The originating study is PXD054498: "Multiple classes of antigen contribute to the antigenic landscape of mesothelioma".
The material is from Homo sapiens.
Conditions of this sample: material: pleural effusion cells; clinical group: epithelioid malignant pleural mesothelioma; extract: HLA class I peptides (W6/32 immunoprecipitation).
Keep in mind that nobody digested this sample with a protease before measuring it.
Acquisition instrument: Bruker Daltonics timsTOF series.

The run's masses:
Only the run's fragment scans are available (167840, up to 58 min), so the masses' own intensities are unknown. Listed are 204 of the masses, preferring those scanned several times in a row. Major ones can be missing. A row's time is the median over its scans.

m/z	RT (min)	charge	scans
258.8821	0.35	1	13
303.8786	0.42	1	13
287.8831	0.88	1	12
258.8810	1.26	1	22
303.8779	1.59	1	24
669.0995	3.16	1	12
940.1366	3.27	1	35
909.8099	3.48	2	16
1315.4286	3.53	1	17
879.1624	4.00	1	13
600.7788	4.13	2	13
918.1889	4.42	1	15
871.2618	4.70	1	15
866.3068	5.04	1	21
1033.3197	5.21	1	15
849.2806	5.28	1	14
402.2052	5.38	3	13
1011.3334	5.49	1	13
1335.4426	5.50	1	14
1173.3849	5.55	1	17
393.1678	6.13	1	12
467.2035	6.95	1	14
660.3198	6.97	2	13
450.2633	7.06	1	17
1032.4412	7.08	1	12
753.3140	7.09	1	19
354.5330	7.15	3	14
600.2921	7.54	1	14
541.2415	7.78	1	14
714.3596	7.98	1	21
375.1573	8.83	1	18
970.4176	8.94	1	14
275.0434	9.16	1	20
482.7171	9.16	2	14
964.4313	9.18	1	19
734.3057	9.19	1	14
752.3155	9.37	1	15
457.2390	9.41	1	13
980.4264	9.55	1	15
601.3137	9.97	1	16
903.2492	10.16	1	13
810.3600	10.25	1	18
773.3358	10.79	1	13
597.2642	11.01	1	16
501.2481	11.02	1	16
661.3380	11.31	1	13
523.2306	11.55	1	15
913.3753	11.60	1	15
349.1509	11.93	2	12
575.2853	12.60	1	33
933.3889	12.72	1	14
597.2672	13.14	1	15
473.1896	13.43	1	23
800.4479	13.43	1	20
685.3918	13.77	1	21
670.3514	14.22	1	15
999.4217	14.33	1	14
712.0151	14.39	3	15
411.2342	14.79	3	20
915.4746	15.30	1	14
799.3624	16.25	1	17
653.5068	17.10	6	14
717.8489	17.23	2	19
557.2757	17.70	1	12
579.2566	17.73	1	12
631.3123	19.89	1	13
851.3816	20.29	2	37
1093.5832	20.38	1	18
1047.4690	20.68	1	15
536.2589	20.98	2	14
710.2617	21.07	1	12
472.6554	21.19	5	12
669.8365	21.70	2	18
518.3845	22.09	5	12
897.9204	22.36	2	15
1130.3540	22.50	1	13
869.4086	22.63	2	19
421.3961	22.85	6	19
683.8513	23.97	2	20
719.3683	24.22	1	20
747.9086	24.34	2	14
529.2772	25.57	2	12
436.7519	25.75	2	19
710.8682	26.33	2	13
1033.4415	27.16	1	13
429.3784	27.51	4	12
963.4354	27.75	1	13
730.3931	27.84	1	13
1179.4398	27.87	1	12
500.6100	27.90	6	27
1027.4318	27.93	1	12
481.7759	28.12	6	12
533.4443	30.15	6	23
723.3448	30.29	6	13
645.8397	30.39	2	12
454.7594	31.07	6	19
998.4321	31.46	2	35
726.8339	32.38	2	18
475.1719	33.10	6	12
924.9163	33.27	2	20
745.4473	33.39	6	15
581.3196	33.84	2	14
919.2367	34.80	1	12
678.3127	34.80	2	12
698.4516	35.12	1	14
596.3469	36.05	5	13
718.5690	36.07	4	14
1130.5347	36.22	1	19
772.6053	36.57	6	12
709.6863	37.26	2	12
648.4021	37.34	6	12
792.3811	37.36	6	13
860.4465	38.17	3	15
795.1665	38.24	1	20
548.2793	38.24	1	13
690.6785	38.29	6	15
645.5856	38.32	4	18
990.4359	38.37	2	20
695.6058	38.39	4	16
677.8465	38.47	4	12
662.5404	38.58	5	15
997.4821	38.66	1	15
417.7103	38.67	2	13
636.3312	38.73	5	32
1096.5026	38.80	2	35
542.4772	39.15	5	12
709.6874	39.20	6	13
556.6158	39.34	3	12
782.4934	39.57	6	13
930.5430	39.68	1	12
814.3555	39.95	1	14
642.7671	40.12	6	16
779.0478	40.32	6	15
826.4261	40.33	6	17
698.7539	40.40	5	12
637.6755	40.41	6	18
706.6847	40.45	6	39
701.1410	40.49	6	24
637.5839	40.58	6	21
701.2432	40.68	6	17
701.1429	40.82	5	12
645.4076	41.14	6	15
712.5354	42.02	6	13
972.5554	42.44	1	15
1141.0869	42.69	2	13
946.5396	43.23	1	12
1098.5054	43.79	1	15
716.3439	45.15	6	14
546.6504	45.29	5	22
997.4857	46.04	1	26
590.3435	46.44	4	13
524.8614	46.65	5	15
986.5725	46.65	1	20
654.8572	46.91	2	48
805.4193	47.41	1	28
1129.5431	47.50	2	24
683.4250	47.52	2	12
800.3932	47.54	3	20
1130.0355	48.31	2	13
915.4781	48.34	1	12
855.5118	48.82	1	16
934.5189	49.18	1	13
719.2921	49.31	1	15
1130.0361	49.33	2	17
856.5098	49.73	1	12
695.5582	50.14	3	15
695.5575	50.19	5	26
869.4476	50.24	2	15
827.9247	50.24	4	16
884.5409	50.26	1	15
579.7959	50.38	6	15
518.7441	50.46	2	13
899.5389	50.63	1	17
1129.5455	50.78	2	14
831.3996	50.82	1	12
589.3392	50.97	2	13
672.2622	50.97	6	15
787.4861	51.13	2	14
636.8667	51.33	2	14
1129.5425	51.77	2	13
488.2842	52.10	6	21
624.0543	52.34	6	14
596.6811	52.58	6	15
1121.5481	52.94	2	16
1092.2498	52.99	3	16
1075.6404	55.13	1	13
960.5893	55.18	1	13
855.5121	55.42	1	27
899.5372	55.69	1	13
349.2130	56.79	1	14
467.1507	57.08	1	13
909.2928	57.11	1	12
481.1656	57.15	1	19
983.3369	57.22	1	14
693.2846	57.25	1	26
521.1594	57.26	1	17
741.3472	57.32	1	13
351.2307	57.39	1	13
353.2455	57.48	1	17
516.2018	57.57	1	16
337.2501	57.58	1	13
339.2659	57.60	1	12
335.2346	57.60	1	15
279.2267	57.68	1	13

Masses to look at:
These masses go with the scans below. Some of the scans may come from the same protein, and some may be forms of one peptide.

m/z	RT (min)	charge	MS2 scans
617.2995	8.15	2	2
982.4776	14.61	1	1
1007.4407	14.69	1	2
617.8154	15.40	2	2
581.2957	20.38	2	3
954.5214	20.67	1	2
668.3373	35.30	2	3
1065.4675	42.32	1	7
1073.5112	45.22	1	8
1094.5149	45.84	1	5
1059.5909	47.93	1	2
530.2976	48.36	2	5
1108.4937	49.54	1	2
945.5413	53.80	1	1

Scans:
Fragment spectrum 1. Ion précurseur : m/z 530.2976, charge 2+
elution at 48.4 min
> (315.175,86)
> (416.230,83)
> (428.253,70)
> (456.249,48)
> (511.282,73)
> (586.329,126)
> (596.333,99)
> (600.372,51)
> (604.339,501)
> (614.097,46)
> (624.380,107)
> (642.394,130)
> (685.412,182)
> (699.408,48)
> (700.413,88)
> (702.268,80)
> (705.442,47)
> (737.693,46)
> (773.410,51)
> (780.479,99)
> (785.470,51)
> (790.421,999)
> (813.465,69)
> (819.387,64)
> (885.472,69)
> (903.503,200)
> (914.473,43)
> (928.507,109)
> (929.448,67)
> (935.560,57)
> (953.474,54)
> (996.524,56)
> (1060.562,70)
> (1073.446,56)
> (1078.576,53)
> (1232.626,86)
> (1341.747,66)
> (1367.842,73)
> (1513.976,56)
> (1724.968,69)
Matched peaks: 604.339 is y5+, 790.421 is y6+ +W, 903.503 is y7+ +I, 456.249 is b4+, 685.412 is b6+ +KT, 428.253 is b8++ +IG, 586.329 is y5-H2O+, 885.472 is y7-H2O+, 780.479 is b7-H2O+, 315.175 is internal-WK, 416.230 is internal-WKT
Putative IDs:
1. GVIWKTIGW (prob. 99%)
From: Mitofusin-1 (MFN1, Q8IWA4)

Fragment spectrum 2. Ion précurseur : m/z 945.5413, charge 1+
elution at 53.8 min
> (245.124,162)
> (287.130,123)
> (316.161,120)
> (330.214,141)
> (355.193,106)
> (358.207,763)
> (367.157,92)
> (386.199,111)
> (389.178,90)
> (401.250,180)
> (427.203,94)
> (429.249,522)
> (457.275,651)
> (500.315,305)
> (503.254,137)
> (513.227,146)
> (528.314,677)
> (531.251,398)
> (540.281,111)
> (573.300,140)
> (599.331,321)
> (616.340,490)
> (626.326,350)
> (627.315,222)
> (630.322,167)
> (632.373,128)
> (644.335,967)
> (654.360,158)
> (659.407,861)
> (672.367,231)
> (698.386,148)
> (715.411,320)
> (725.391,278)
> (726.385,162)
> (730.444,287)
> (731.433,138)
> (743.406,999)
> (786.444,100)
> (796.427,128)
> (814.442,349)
Matched peaks: 659.407 is y6+, 730.444 is y7+ +A, 287.130 is b3+ +SQA, 531.251 is b5+ +PF, 644.335 is b6+ +I, 743.406 is b7+ +V, 814.442 is b8+ +A, 367.157 is b4-NH3+, 626.326 is b6-H2O+, 627.315 is b6-NH3+, 725.391 is b7-H2O+, 726.385 is b7-NH3+, 796.427 is b8-H2O+, 503.254 is a5+, 616.340 is a6+, 715.411 is a7+, 786.444 is a8+, 245.124 is internal-PF, 316.161 is internal-APF, 358.207 is internal-PFI, 429.249 is internal-APFI, 457.275 is internal-PFIV, 528.314 is internal-PFIVA
Putative IDs:
1. SQAPFIVAL (prob. 99%)
From: P3 protein (SLC10A3, P09131)

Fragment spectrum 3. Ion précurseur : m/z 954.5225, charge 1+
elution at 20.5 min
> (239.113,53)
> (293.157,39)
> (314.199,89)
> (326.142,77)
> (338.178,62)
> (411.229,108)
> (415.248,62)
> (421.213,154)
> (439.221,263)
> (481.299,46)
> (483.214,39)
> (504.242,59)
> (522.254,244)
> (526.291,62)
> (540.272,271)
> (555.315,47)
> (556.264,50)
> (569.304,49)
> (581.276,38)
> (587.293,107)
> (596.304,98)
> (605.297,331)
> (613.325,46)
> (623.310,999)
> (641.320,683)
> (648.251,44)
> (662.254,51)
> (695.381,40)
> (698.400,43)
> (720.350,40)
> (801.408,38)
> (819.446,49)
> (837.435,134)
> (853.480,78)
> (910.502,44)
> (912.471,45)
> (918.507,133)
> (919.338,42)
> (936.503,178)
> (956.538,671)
Matched peaks: 314.199 is y3+ +PVV, 415.248 is y4+ +T, 853.480 is y8+, 239.113 is b2+ +TH, 326.142 is b3+ +S, 439.221 is b4+ +L, 540.272 is b5+ +T, 641.320 is b6+ +T, 837.435 is b8+ +PV, 698.400 is y7-H2O+, 421.213 is b4-H2O+, 522.254 is b5-H2O+, 623.310 is b6-H2O+, 720.350 is b7-H2O+, 819.446 is b8-H2O+, 411.229 is a4+, 613.325 is a6+, 936.503 is p-H2O+, 338.178 is internal-HSL
Putative IDs:
1. THSLTTPVV (prob. 99%)
From: Myocyte-specific enhancer factor 2D (MEF2D, Q14814)

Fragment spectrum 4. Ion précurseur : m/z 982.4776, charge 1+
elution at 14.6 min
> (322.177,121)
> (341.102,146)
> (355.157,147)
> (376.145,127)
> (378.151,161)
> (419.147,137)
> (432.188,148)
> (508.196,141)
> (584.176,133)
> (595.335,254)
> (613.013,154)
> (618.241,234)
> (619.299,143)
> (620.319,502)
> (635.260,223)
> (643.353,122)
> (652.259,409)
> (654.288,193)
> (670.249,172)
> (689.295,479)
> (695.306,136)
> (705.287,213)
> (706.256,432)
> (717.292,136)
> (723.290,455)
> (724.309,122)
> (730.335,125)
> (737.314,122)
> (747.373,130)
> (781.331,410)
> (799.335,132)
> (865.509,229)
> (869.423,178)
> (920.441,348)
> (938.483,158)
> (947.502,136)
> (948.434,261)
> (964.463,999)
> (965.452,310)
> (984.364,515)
Matched peaks: 620.319 is y6+, 652.259 is b6+, 723.290 is b7+ +A, 432.188 is b4-H2O+, 705.287 is b7-H2O+, 706.256 is b7-NH3+, 695.306 is a7+, 964.463 is p-H2O+, 965.452 is p-NH3+
Putative IDs:
1. NTFSSDALK (prob. 90%)
From: Retrotransposon Gag-like protein 8C (RTL8C, A6ZKI3)

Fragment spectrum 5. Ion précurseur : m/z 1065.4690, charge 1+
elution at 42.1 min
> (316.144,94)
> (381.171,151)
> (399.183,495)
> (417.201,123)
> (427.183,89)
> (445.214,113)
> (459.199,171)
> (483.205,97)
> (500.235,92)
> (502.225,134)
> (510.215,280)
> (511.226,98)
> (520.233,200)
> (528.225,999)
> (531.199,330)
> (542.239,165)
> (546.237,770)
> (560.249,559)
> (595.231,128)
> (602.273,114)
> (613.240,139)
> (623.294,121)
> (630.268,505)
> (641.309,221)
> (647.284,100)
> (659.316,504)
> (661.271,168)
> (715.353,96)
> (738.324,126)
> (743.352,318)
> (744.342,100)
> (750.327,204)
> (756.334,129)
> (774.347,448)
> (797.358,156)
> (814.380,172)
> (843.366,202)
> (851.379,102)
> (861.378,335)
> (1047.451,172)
Matched peaks: 520.233 is y4+, 750.327 is y6+ +TE, 851.379 is y7+ +T, 316.144 is b3+ +DVT, 417.201 is b4+ +T, 546.237 is b5+ +E, 659.316 is b6+ +L, 774.347 is b7+ +D, 861.378 is b8+ +S, 502.225 is y4-H2O+, 399.183 is b4-H2O+, 528.225 is b5-H2O+, 641.309 is b6-H2O+, 756.334 is b7-H2O+, 843.366 is b8-H2O+, 1047.451 is p-H2O+, 459.199 is internal-TELD
Putative IDs:
1. DVTTELDSW (prob. 99%)
From: Mitofusin-1 (MFN1, Q8IWA4) (or a close relative)

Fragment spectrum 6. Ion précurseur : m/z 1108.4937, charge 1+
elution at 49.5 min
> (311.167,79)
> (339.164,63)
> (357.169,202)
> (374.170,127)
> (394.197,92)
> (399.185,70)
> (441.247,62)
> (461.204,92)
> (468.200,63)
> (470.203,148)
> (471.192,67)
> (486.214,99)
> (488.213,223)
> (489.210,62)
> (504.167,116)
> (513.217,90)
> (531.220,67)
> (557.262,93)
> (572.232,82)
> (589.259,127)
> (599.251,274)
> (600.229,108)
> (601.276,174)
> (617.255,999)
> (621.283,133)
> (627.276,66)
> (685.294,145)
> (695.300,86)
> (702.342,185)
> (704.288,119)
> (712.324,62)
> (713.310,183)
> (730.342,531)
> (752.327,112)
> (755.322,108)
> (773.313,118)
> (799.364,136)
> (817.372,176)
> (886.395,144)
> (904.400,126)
Matched peaks: 621.283 is y5+, 752.327 is y6+ +M, 357.169 is b3+ +ENI, 488.213 is b4+ +M, 617.255 is b5+ +E, 730.342 is b6+ +I, 817.372 is b7+ +S, 904.400 is b8+ +S, 470.203 is b4-H2O+, 471.192 is b4-NH3+, 599.251 is b5-H2O+, 600.229 is b5-NH3+, 712.324 is b6-H2O+, 713.310 is b6-NH3+, 799.364 is b7-H2O+, 886.395 is b8-H2O+, 589.259 is a5+, 702.342 is a6+, 374.170 is internal-IME, 461.204 is internal-MEIS, 489.210 is b4+ iso1
Putative IDs:
1. ENIMEISSW (prob. 99%)
From: Replication factor C subunit 1 (RFC1, P35251)

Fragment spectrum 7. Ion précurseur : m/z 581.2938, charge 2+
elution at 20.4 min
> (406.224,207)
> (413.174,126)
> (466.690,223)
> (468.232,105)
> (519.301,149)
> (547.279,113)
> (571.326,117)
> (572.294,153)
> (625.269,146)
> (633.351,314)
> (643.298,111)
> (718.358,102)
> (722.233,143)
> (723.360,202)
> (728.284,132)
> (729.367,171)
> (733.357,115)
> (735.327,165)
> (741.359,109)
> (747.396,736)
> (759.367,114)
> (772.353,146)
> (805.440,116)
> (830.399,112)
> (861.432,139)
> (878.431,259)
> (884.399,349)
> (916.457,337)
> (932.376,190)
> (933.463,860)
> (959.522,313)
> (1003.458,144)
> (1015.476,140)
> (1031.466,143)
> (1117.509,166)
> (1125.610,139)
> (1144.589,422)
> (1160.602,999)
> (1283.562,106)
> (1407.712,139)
Matched peaks: 406.224 is y4+, 519.301 is y5+ +L, 633.351 is y6+ +N, 747.396 is y7+ +N, 933.463 is y8+ +W, 643.298 is b5+, 1015.476 is b9+, 729.367 is y7-H2O+, 916.457 is y8-NH3+, 625.269 is b5-H2O+, 572.294 is p-H2O++
Putative IDs:
1. EVWNNLGTTK (prob. 99%)
From: Nucleotide sugar transporter SLC35B4 (SLC35B4, Q969S0)

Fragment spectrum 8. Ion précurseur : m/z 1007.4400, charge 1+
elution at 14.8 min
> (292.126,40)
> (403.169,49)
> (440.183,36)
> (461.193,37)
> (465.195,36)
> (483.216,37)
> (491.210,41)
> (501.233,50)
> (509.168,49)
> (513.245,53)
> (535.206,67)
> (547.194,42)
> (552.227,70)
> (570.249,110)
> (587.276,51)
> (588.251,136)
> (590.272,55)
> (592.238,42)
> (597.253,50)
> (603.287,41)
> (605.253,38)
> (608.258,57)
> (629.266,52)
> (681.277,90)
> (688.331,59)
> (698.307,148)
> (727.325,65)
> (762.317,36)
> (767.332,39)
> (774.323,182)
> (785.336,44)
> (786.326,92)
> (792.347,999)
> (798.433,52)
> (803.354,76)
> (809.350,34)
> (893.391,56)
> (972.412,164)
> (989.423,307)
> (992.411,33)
Matched peaks: 292.126 is y2+ +SW, 608.258 is y5+ +TSQ, 792.347 is y7+ +PS, 893.391 is y8+ +T, 501.233 is b5+, 588.251 is b6+ +S, 803.354 is b8+ +QS, 590.272 is y5-H2O+, 774.323 is y7-H2O+, 483.216 is b5-H2O+, 570.249 is b6-H2O+, 698.307 is b7-H2O+, 785.336 is b8-H2O+, 786.326 is b8-NH3+, 989.423 is p-H2O+
Putative IDs:
1. NTPSTSQSW (prob. 99%)
From: Zinc finger protein AEBP2 (AEBP2, Q6ZN18)

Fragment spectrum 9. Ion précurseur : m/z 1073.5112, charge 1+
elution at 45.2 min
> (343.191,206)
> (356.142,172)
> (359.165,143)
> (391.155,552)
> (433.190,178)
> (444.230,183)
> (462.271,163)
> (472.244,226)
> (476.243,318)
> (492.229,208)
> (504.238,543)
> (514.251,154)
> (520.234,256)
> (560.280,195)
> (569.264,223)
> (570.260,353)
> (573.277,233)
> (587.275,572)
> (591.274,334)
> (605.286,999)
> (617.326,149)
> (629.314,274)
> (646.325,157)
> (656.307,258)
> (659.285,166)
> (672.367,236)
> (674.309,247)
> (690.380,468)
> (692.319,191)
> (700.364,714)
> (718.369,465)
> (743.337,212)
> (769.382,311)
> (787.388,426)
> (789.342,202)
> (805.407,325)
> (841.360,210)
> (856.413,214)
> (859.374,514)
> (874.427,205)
Matched peaks: 356.142 is y3+ +SSY, 859.374 is y8+, 343.191 is b4+, 605.286 is b6+ +FD, 718.369 is b7+ +L, 805.407 is b8+ +S, 841.360 is y8-H2O+, 587.275 is b6-H2O+, 700.364 is b7-H2O+, 787.388 is b8-H2O+, 874.427 is b9-H2O+, 690.380 is a7+, 391.155 is internal-AGFD
Putative IDs:
1. TIAGFDLSSY (prob. 99%)
From: Protein-tyrosine sulfotransferase 2 (TPST2, O60704)

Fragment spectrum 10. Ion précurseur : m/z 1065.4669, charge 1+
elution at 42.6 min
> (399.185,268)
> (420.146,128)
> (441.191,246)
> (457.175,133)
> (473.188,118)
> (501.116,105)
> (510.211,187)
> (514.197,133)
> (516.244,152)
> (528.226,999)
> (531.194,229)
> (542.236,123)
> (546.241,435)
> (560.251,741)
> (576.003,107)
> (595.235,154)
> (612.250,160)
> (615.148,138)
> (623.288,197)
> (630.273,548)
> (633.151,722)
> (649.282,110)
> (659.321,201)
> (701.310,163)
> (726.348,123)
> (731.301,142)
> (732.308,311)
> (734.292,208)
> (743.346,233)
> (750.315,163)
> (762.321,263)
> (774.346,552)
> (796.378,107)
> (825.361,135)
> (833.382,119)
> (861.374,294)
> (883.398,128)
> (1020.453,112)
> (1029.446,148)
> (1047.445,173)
The same precursor as scan 5 and at about the same time. Recurring here: scan 5's b5+, b6+, b7+, b8+ and y6+.
Matched peaks: 649.282 is y5+, 750.315 is y6+ +T, 546.241 is b5+, 659.321 is b6+ +L, 774.346 is b7+ +D, 861.374 is b8+ +S, 732.308 is y6-H2O+, 833.382 is y7-H2O+, 399.185 is b4-H2O+, 528.226 is b5-H2O+, 1047.445 is p-H2O+
Putative IDs:
1. DVTTELDSW (prob. 99%)
From: Mitofusin-1 (MFN1, Q8IWA4) (or a close relative)

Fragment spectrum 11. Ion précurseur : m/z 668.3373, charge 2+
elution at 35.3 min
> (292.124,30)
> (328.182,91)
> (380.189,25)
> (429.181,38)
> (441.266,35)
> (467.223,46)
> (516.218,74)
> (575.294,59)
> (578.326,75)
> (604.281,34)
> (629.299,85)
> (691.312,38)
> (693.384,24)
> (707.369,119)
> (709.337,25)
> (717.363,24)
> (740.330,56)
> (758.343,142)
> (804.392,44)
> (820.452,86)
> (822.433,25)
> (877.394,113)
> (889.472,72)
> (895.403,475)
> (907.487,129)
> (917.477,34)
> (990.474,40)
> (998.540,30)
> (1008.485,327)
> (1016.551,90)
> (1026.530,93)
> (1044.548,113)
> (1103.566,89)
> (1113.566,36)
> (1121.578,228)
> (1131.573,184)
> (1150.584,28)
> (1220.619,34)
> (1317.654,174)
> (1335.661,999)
Matched peaks: 292.124 is y2+ +SW, 429.181 is y3+ +H, 516.218 is y4+ +S, 629.299 is y5+ +I, 758.343 is y6+ +E, 895.403 is y7+ +H, 1008.485 is y8+ +I, 1121.578 is y9+ +I, 1220.619 is y10+ +V, 328.182 is b3+ +DVI, 441.266 is b4+ +I, 578.326 is b5+ +H, 707.369 is b6+ +E, 820.452 is b7+ +I, 907.487 is b8+ +S, 1044.548 is b9+ +H, 1131.573 is b10+ +S, 740.330 is y6-H2O+, 877.394 is y7-H2O+, 990.474 is y8-H2O+, 1103.566 is y9-H2O+, 889.472 is b8-H2O+, 1026.530 is b9-H2O+, 1113.566 is b10-H2O+, 1016.551 is a9+, 1335.661 is p+, 380.189 is internal-IHE, 467.223 is internal-HEIS
Putative IDs:
1. DVIIHEISHSW (prob. 99%)
From: Aminopeptidase B (RNPEP, Q9H4A4)

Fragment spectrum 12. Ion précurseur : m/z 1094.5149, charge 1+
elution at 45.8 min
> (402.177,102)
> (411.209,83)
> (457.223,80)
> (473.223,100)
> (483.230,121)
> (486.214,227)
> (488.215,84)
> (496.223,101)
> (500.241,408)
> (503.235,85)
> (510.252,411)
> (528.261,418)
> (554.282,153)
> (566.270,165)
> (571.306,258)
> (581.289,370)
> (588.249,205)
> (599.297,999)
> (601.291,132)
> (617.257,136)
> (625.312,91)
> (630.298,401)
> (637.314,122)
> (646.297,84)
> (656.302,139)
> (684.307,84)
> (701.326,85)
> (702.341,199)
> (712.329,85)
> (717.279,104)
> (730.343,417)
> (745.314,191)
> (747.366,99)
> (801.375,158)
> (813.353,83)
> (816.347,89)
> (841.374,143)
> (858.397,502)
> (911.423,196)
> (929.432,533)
Matched peaks: 496.223 is y4+, 457.223 is b4+, 528.261 is b5+ +A, 599.297 is b6+ +A, 730.343 is b7+ +M, 858.397 is b8+ +Q, 929.432 is b9+ +A, 510.252 is b5-H2O+, 581.289 is b6-H2O+, 712.329 is b7-H2O+, 841.374 is b8-NH3+, 911.423 is b9-H2O+, 571.306 is a6+, 702.341 is a7+, 402.177 is internal-AAMQ
Putative IDs:
1. EVLDAAMQAF (prob. 99%)
From: Protein-tyrosine sulfotransferase 2 (TPST2, O60704)

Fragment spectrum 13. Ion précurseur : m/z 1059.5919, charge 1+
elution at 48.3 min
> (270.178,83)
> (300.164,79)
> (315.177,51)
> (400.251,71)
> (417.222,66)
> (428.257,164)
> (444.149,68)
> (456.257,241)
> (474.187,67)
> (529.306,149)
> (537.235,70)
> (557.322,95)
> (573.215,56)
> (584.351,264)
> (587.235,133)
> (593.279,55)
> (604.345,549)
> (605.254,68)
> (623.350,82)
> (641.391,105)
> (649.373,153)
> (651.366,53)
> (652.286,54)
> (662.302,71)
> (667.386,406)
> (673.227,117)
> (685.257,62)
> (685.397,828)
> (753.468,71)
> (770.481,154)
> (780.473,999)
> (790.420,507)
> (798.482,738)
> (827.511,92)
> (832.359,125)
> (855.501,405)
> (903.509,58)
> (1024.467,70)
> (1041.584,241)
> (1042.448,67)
The same neutral mass as scan 1, in a different charge state and at about the same time. Recurring here: that scan's b4+, b6+, y5+, y6+ and y7+.
Matched peaks: 604.345 is y5+, 790.420 is y6+ +W, 903.509 is y7+ +I, 270.178 is b3+ +GVI, 456.257 is b4+ +W, 584.351 is b5+ +K, 685.397 is b6+ +T, 798.482 is b7+ +I, 855.501 is b8+ +G, 667.386 is b6-H2O+, 780.473 is b7-H2O+, 428.257 is a4+, 770.481 is a7+, 827.511 is a8+, 1041.584 is p-H2O+, 300.164 is internal-IW, 315.177 is internal-WK, 400.251 is internal-KTIG, 529.306 is internal-IWKT
Putative IDs:
1. GVIWKTIGW (prob. 99%)
From: Mitofusin-1 (MFN1, Q8IWA4)

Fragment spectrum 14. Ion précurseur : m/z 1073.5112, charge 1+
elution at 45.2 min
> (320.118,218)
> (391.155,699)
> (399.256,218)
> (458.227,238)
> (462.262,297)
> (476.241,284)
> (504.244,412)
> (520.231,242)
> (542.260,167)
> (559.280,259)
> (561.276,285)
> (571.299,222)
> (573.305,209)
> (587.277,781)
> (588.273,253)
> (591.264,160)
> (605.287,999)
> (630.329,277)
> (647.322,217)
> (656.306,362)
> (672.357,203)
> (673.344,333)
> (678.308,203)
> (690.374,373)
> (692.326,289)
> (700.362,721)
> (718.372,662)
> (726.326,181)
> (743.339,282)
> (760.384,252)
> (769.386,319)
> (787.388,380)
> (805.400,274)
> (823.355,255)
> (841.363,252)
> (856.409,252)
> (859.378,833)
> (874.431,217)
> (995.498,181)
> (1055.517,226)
Same precursor as scan 9 and at about the same time. The peaks in common include scan 9's b6+, b7+, b8+ and y8+.
Matched peaks: 859.378 is y8+, 605.287 is b6+, 718.372 is b7+ +L, 805.400 is b8+ +S, 841.363 is y8-H2O+, 587.277 is b6-H2O+, 700.362 is b7-H2O+, 787.388 is b8-H2O+, 874.431 is b9-H2O+, 690.374 is a7+, 1055.517 is p-H2O+, 391.155 is internal-AGFD, 588.273 is b6-H2O+ iso1
Putative IDs:
1. TIAGFDLSSY (prob. 90%)
From: Protein-tyrosine sulfotransferase 2 (TPST2, O60704)

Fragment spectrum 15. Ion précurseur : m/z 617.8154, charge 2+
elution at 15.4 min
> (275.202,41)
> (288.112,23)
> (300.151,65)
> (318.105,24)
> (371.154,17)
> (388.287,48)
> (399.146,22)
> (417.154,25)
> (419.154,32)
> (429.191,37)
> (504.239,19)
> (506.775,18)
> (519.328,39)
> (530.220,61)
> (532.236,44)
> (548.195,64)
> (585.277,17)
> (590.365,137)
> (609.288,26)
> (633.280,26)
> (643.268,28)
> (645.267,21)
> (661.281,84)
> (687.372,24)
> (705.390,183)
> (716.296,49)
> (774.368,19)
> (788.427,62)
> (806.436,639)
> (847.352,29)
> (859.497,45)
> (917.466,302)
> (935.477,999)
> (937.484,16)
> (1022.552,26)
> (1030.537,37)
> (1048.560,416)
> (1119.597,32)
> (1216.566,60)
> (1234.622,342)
Matched peaks: 275.202 is y2+ +KK, 388.287 is y3+ +I, 519.328 is y4+ +M, 590.365 is y5+ +A, 705.390 is y6+ +D, 806.436 is y7+ +T, 935.477 is y8+ +E, 1048.560 is y9+ +I, 1119.597 is y10+ +A, 300.151 is b3+ +DAI, 429.191 is b4+ +E, 645.267 is b6+ +TD, 716.296 is b7+ +A, 847.352 is b8+ +M, 687.372 is y6-H2O+, 788.427 is y7-H2O+, 917.466 is y8-H2O+, 1030.537 is y9-H2O+, 1234.622 is p+, 288.112 is internal-TDA, 318.105 is internal-DAM, 417.154 is internal-ETDA, 419.154 is internal-TDAM
Putative IDs:
1. DAIETDAMIKK (prob. 99%)
From: Replication factor C subunit 1 (RFC1, P35251)

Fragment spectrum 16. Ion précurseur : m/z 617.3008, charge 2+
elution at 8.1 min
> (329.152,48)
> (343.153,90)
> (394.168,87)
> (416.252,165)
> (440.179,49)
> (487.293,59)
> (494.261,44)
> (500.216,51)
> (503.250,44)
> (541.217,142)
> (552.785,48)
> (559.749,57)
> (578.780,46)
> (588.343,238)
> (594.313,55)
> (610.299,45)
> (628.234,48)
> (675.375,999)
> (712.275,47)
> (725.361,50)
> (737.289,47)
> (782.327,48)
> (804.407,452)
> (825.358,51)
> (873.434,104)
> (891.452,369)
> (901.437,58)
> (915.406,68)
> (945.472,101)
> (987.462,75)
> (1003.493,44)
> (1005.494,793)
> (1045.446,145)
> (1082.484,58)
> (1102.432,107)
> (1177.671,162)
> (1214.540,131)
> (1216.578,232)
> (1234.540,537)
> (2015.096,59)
Matched peaks: 416.252 is y3+ +LQR, 487.293 is y4+ +A, 588.343 is y5+ +T, 675.375 is y6+ +S, 804.407 is y7+ +E, 891.452 is y8+ +S, 1005.494 is y9+ +N, 503.250 is y9++, 552.785 is y10++ +V, 343.153 is b3+ +EVN, 873.434 is y8-H2O+, 987.462 is y9-H2O+, 541.217 is b5-H2O+
Putative IDs:
1. EVNSESTALQR (prob. 99%)
From: Mediator of RNA polymerase II transcription subunit 13-like (MED13L, Q71F56)

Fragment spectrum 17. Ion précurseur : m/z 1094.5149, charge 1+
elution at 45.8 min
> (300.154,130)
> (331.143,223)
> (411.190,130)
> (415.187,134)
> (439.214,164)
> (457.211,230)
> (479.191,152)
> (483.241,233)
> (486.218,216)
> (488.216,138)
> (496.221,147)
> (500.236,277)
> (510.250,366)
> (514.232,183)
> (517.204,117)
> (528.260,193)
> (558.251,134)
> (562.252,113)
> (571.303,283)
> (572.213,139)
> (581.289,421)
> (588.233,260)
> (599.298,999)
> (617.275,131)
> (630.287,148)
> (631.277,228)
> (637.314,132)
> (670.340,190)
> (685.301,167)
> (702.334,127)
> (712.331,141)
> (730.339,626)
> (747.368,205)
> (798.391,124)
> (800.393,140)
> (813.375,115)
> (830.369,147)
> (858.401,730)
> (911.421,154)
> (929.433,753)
The same precursor as scan 12 and at about the same time. Shared peaks include that scan's b5+, b6+, b7+, b8+, b9+ and y4+.
Matched peaks: 496.221 is y4+, 528.260 is b5+, 599.298 is b6+ +A, 730.339 is b7+ +M, 858.401 is b8+ +Q, 929.433 is b9+ +A, 510.250 is b5-H2O+, 581.289 is b6-H2O+, 712.331 is b7-H2O+, 911.421 is b9-H2O+, 571.303 is a6+, 702.334 is a7+, 300.154 is internal-LDA, 331.143 is internal-AMQ
Putative IDs:
1. EVLDAAMQAF (prob. 99%)
From: Protein-tyrosine sulfotransferase 2 (TPST2, O60704)

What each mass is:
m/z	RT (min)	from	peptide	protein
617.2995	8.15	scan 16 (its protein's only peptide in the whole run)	EVNSESTALQR	MED13L (rests on one peptide)
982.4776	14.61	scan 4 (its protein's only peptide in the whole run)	NTFSSDALK	RTL8C (rests on one peptide)
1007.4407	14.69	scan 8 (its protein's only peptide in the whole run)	NTPSTSQSW	AEBP2 (rests on one peptide)
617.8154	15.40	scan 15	DAIETDAMIKK	RFC1
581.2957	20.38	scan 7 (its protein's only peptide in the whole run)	EVWNNLGTTK	SLC35B4 (rests on one peptide)
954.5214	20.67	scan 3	THSLTTPVV	MEF2D
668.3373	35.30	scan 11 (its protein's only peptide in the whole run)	DVIIHEISHSW	RNPEP (rests on one peptide)
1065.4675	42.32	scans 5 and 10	DVTTELDSW	MFN1 (or a close relative)
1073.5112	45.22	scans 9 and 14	TIAGFDLSSY	TPST2
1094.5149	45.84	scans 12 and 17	EVLDAAMQAF	TPST2
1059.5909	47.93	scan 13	GVIWKTIGW	MFN1
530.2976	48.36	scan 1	GVIWKTIGW	MFN1
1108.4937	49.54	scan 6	ENIMEISSW	RFC1
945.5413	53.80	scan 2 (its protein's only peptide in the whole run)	SQAPFIVAL	SLC10A3 (rests on one peptide)

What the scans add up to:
- Scans 1, 5, 10 and 13: 2 peptides of Mitofusin-1 (MFN1, Q8IWA4). These scans cover residues 183-191 and 604-612 of its 741 residues. 1 of the peptides could also come from a close relative.
- Scans 6 and 15: 2 peptides of Replication factor C subunit 1 (RFC1, P35251). These scans cover residues 1036-1044 and 1112-1122 of its 1148 residues.
- Scans 9, 12, 14 and 17: 2 peptides of Protein-tyrosine sulfotransferase 2 (TPST2, O60704). These scans cover residues 131-140 and 198-207 of its 377 residues.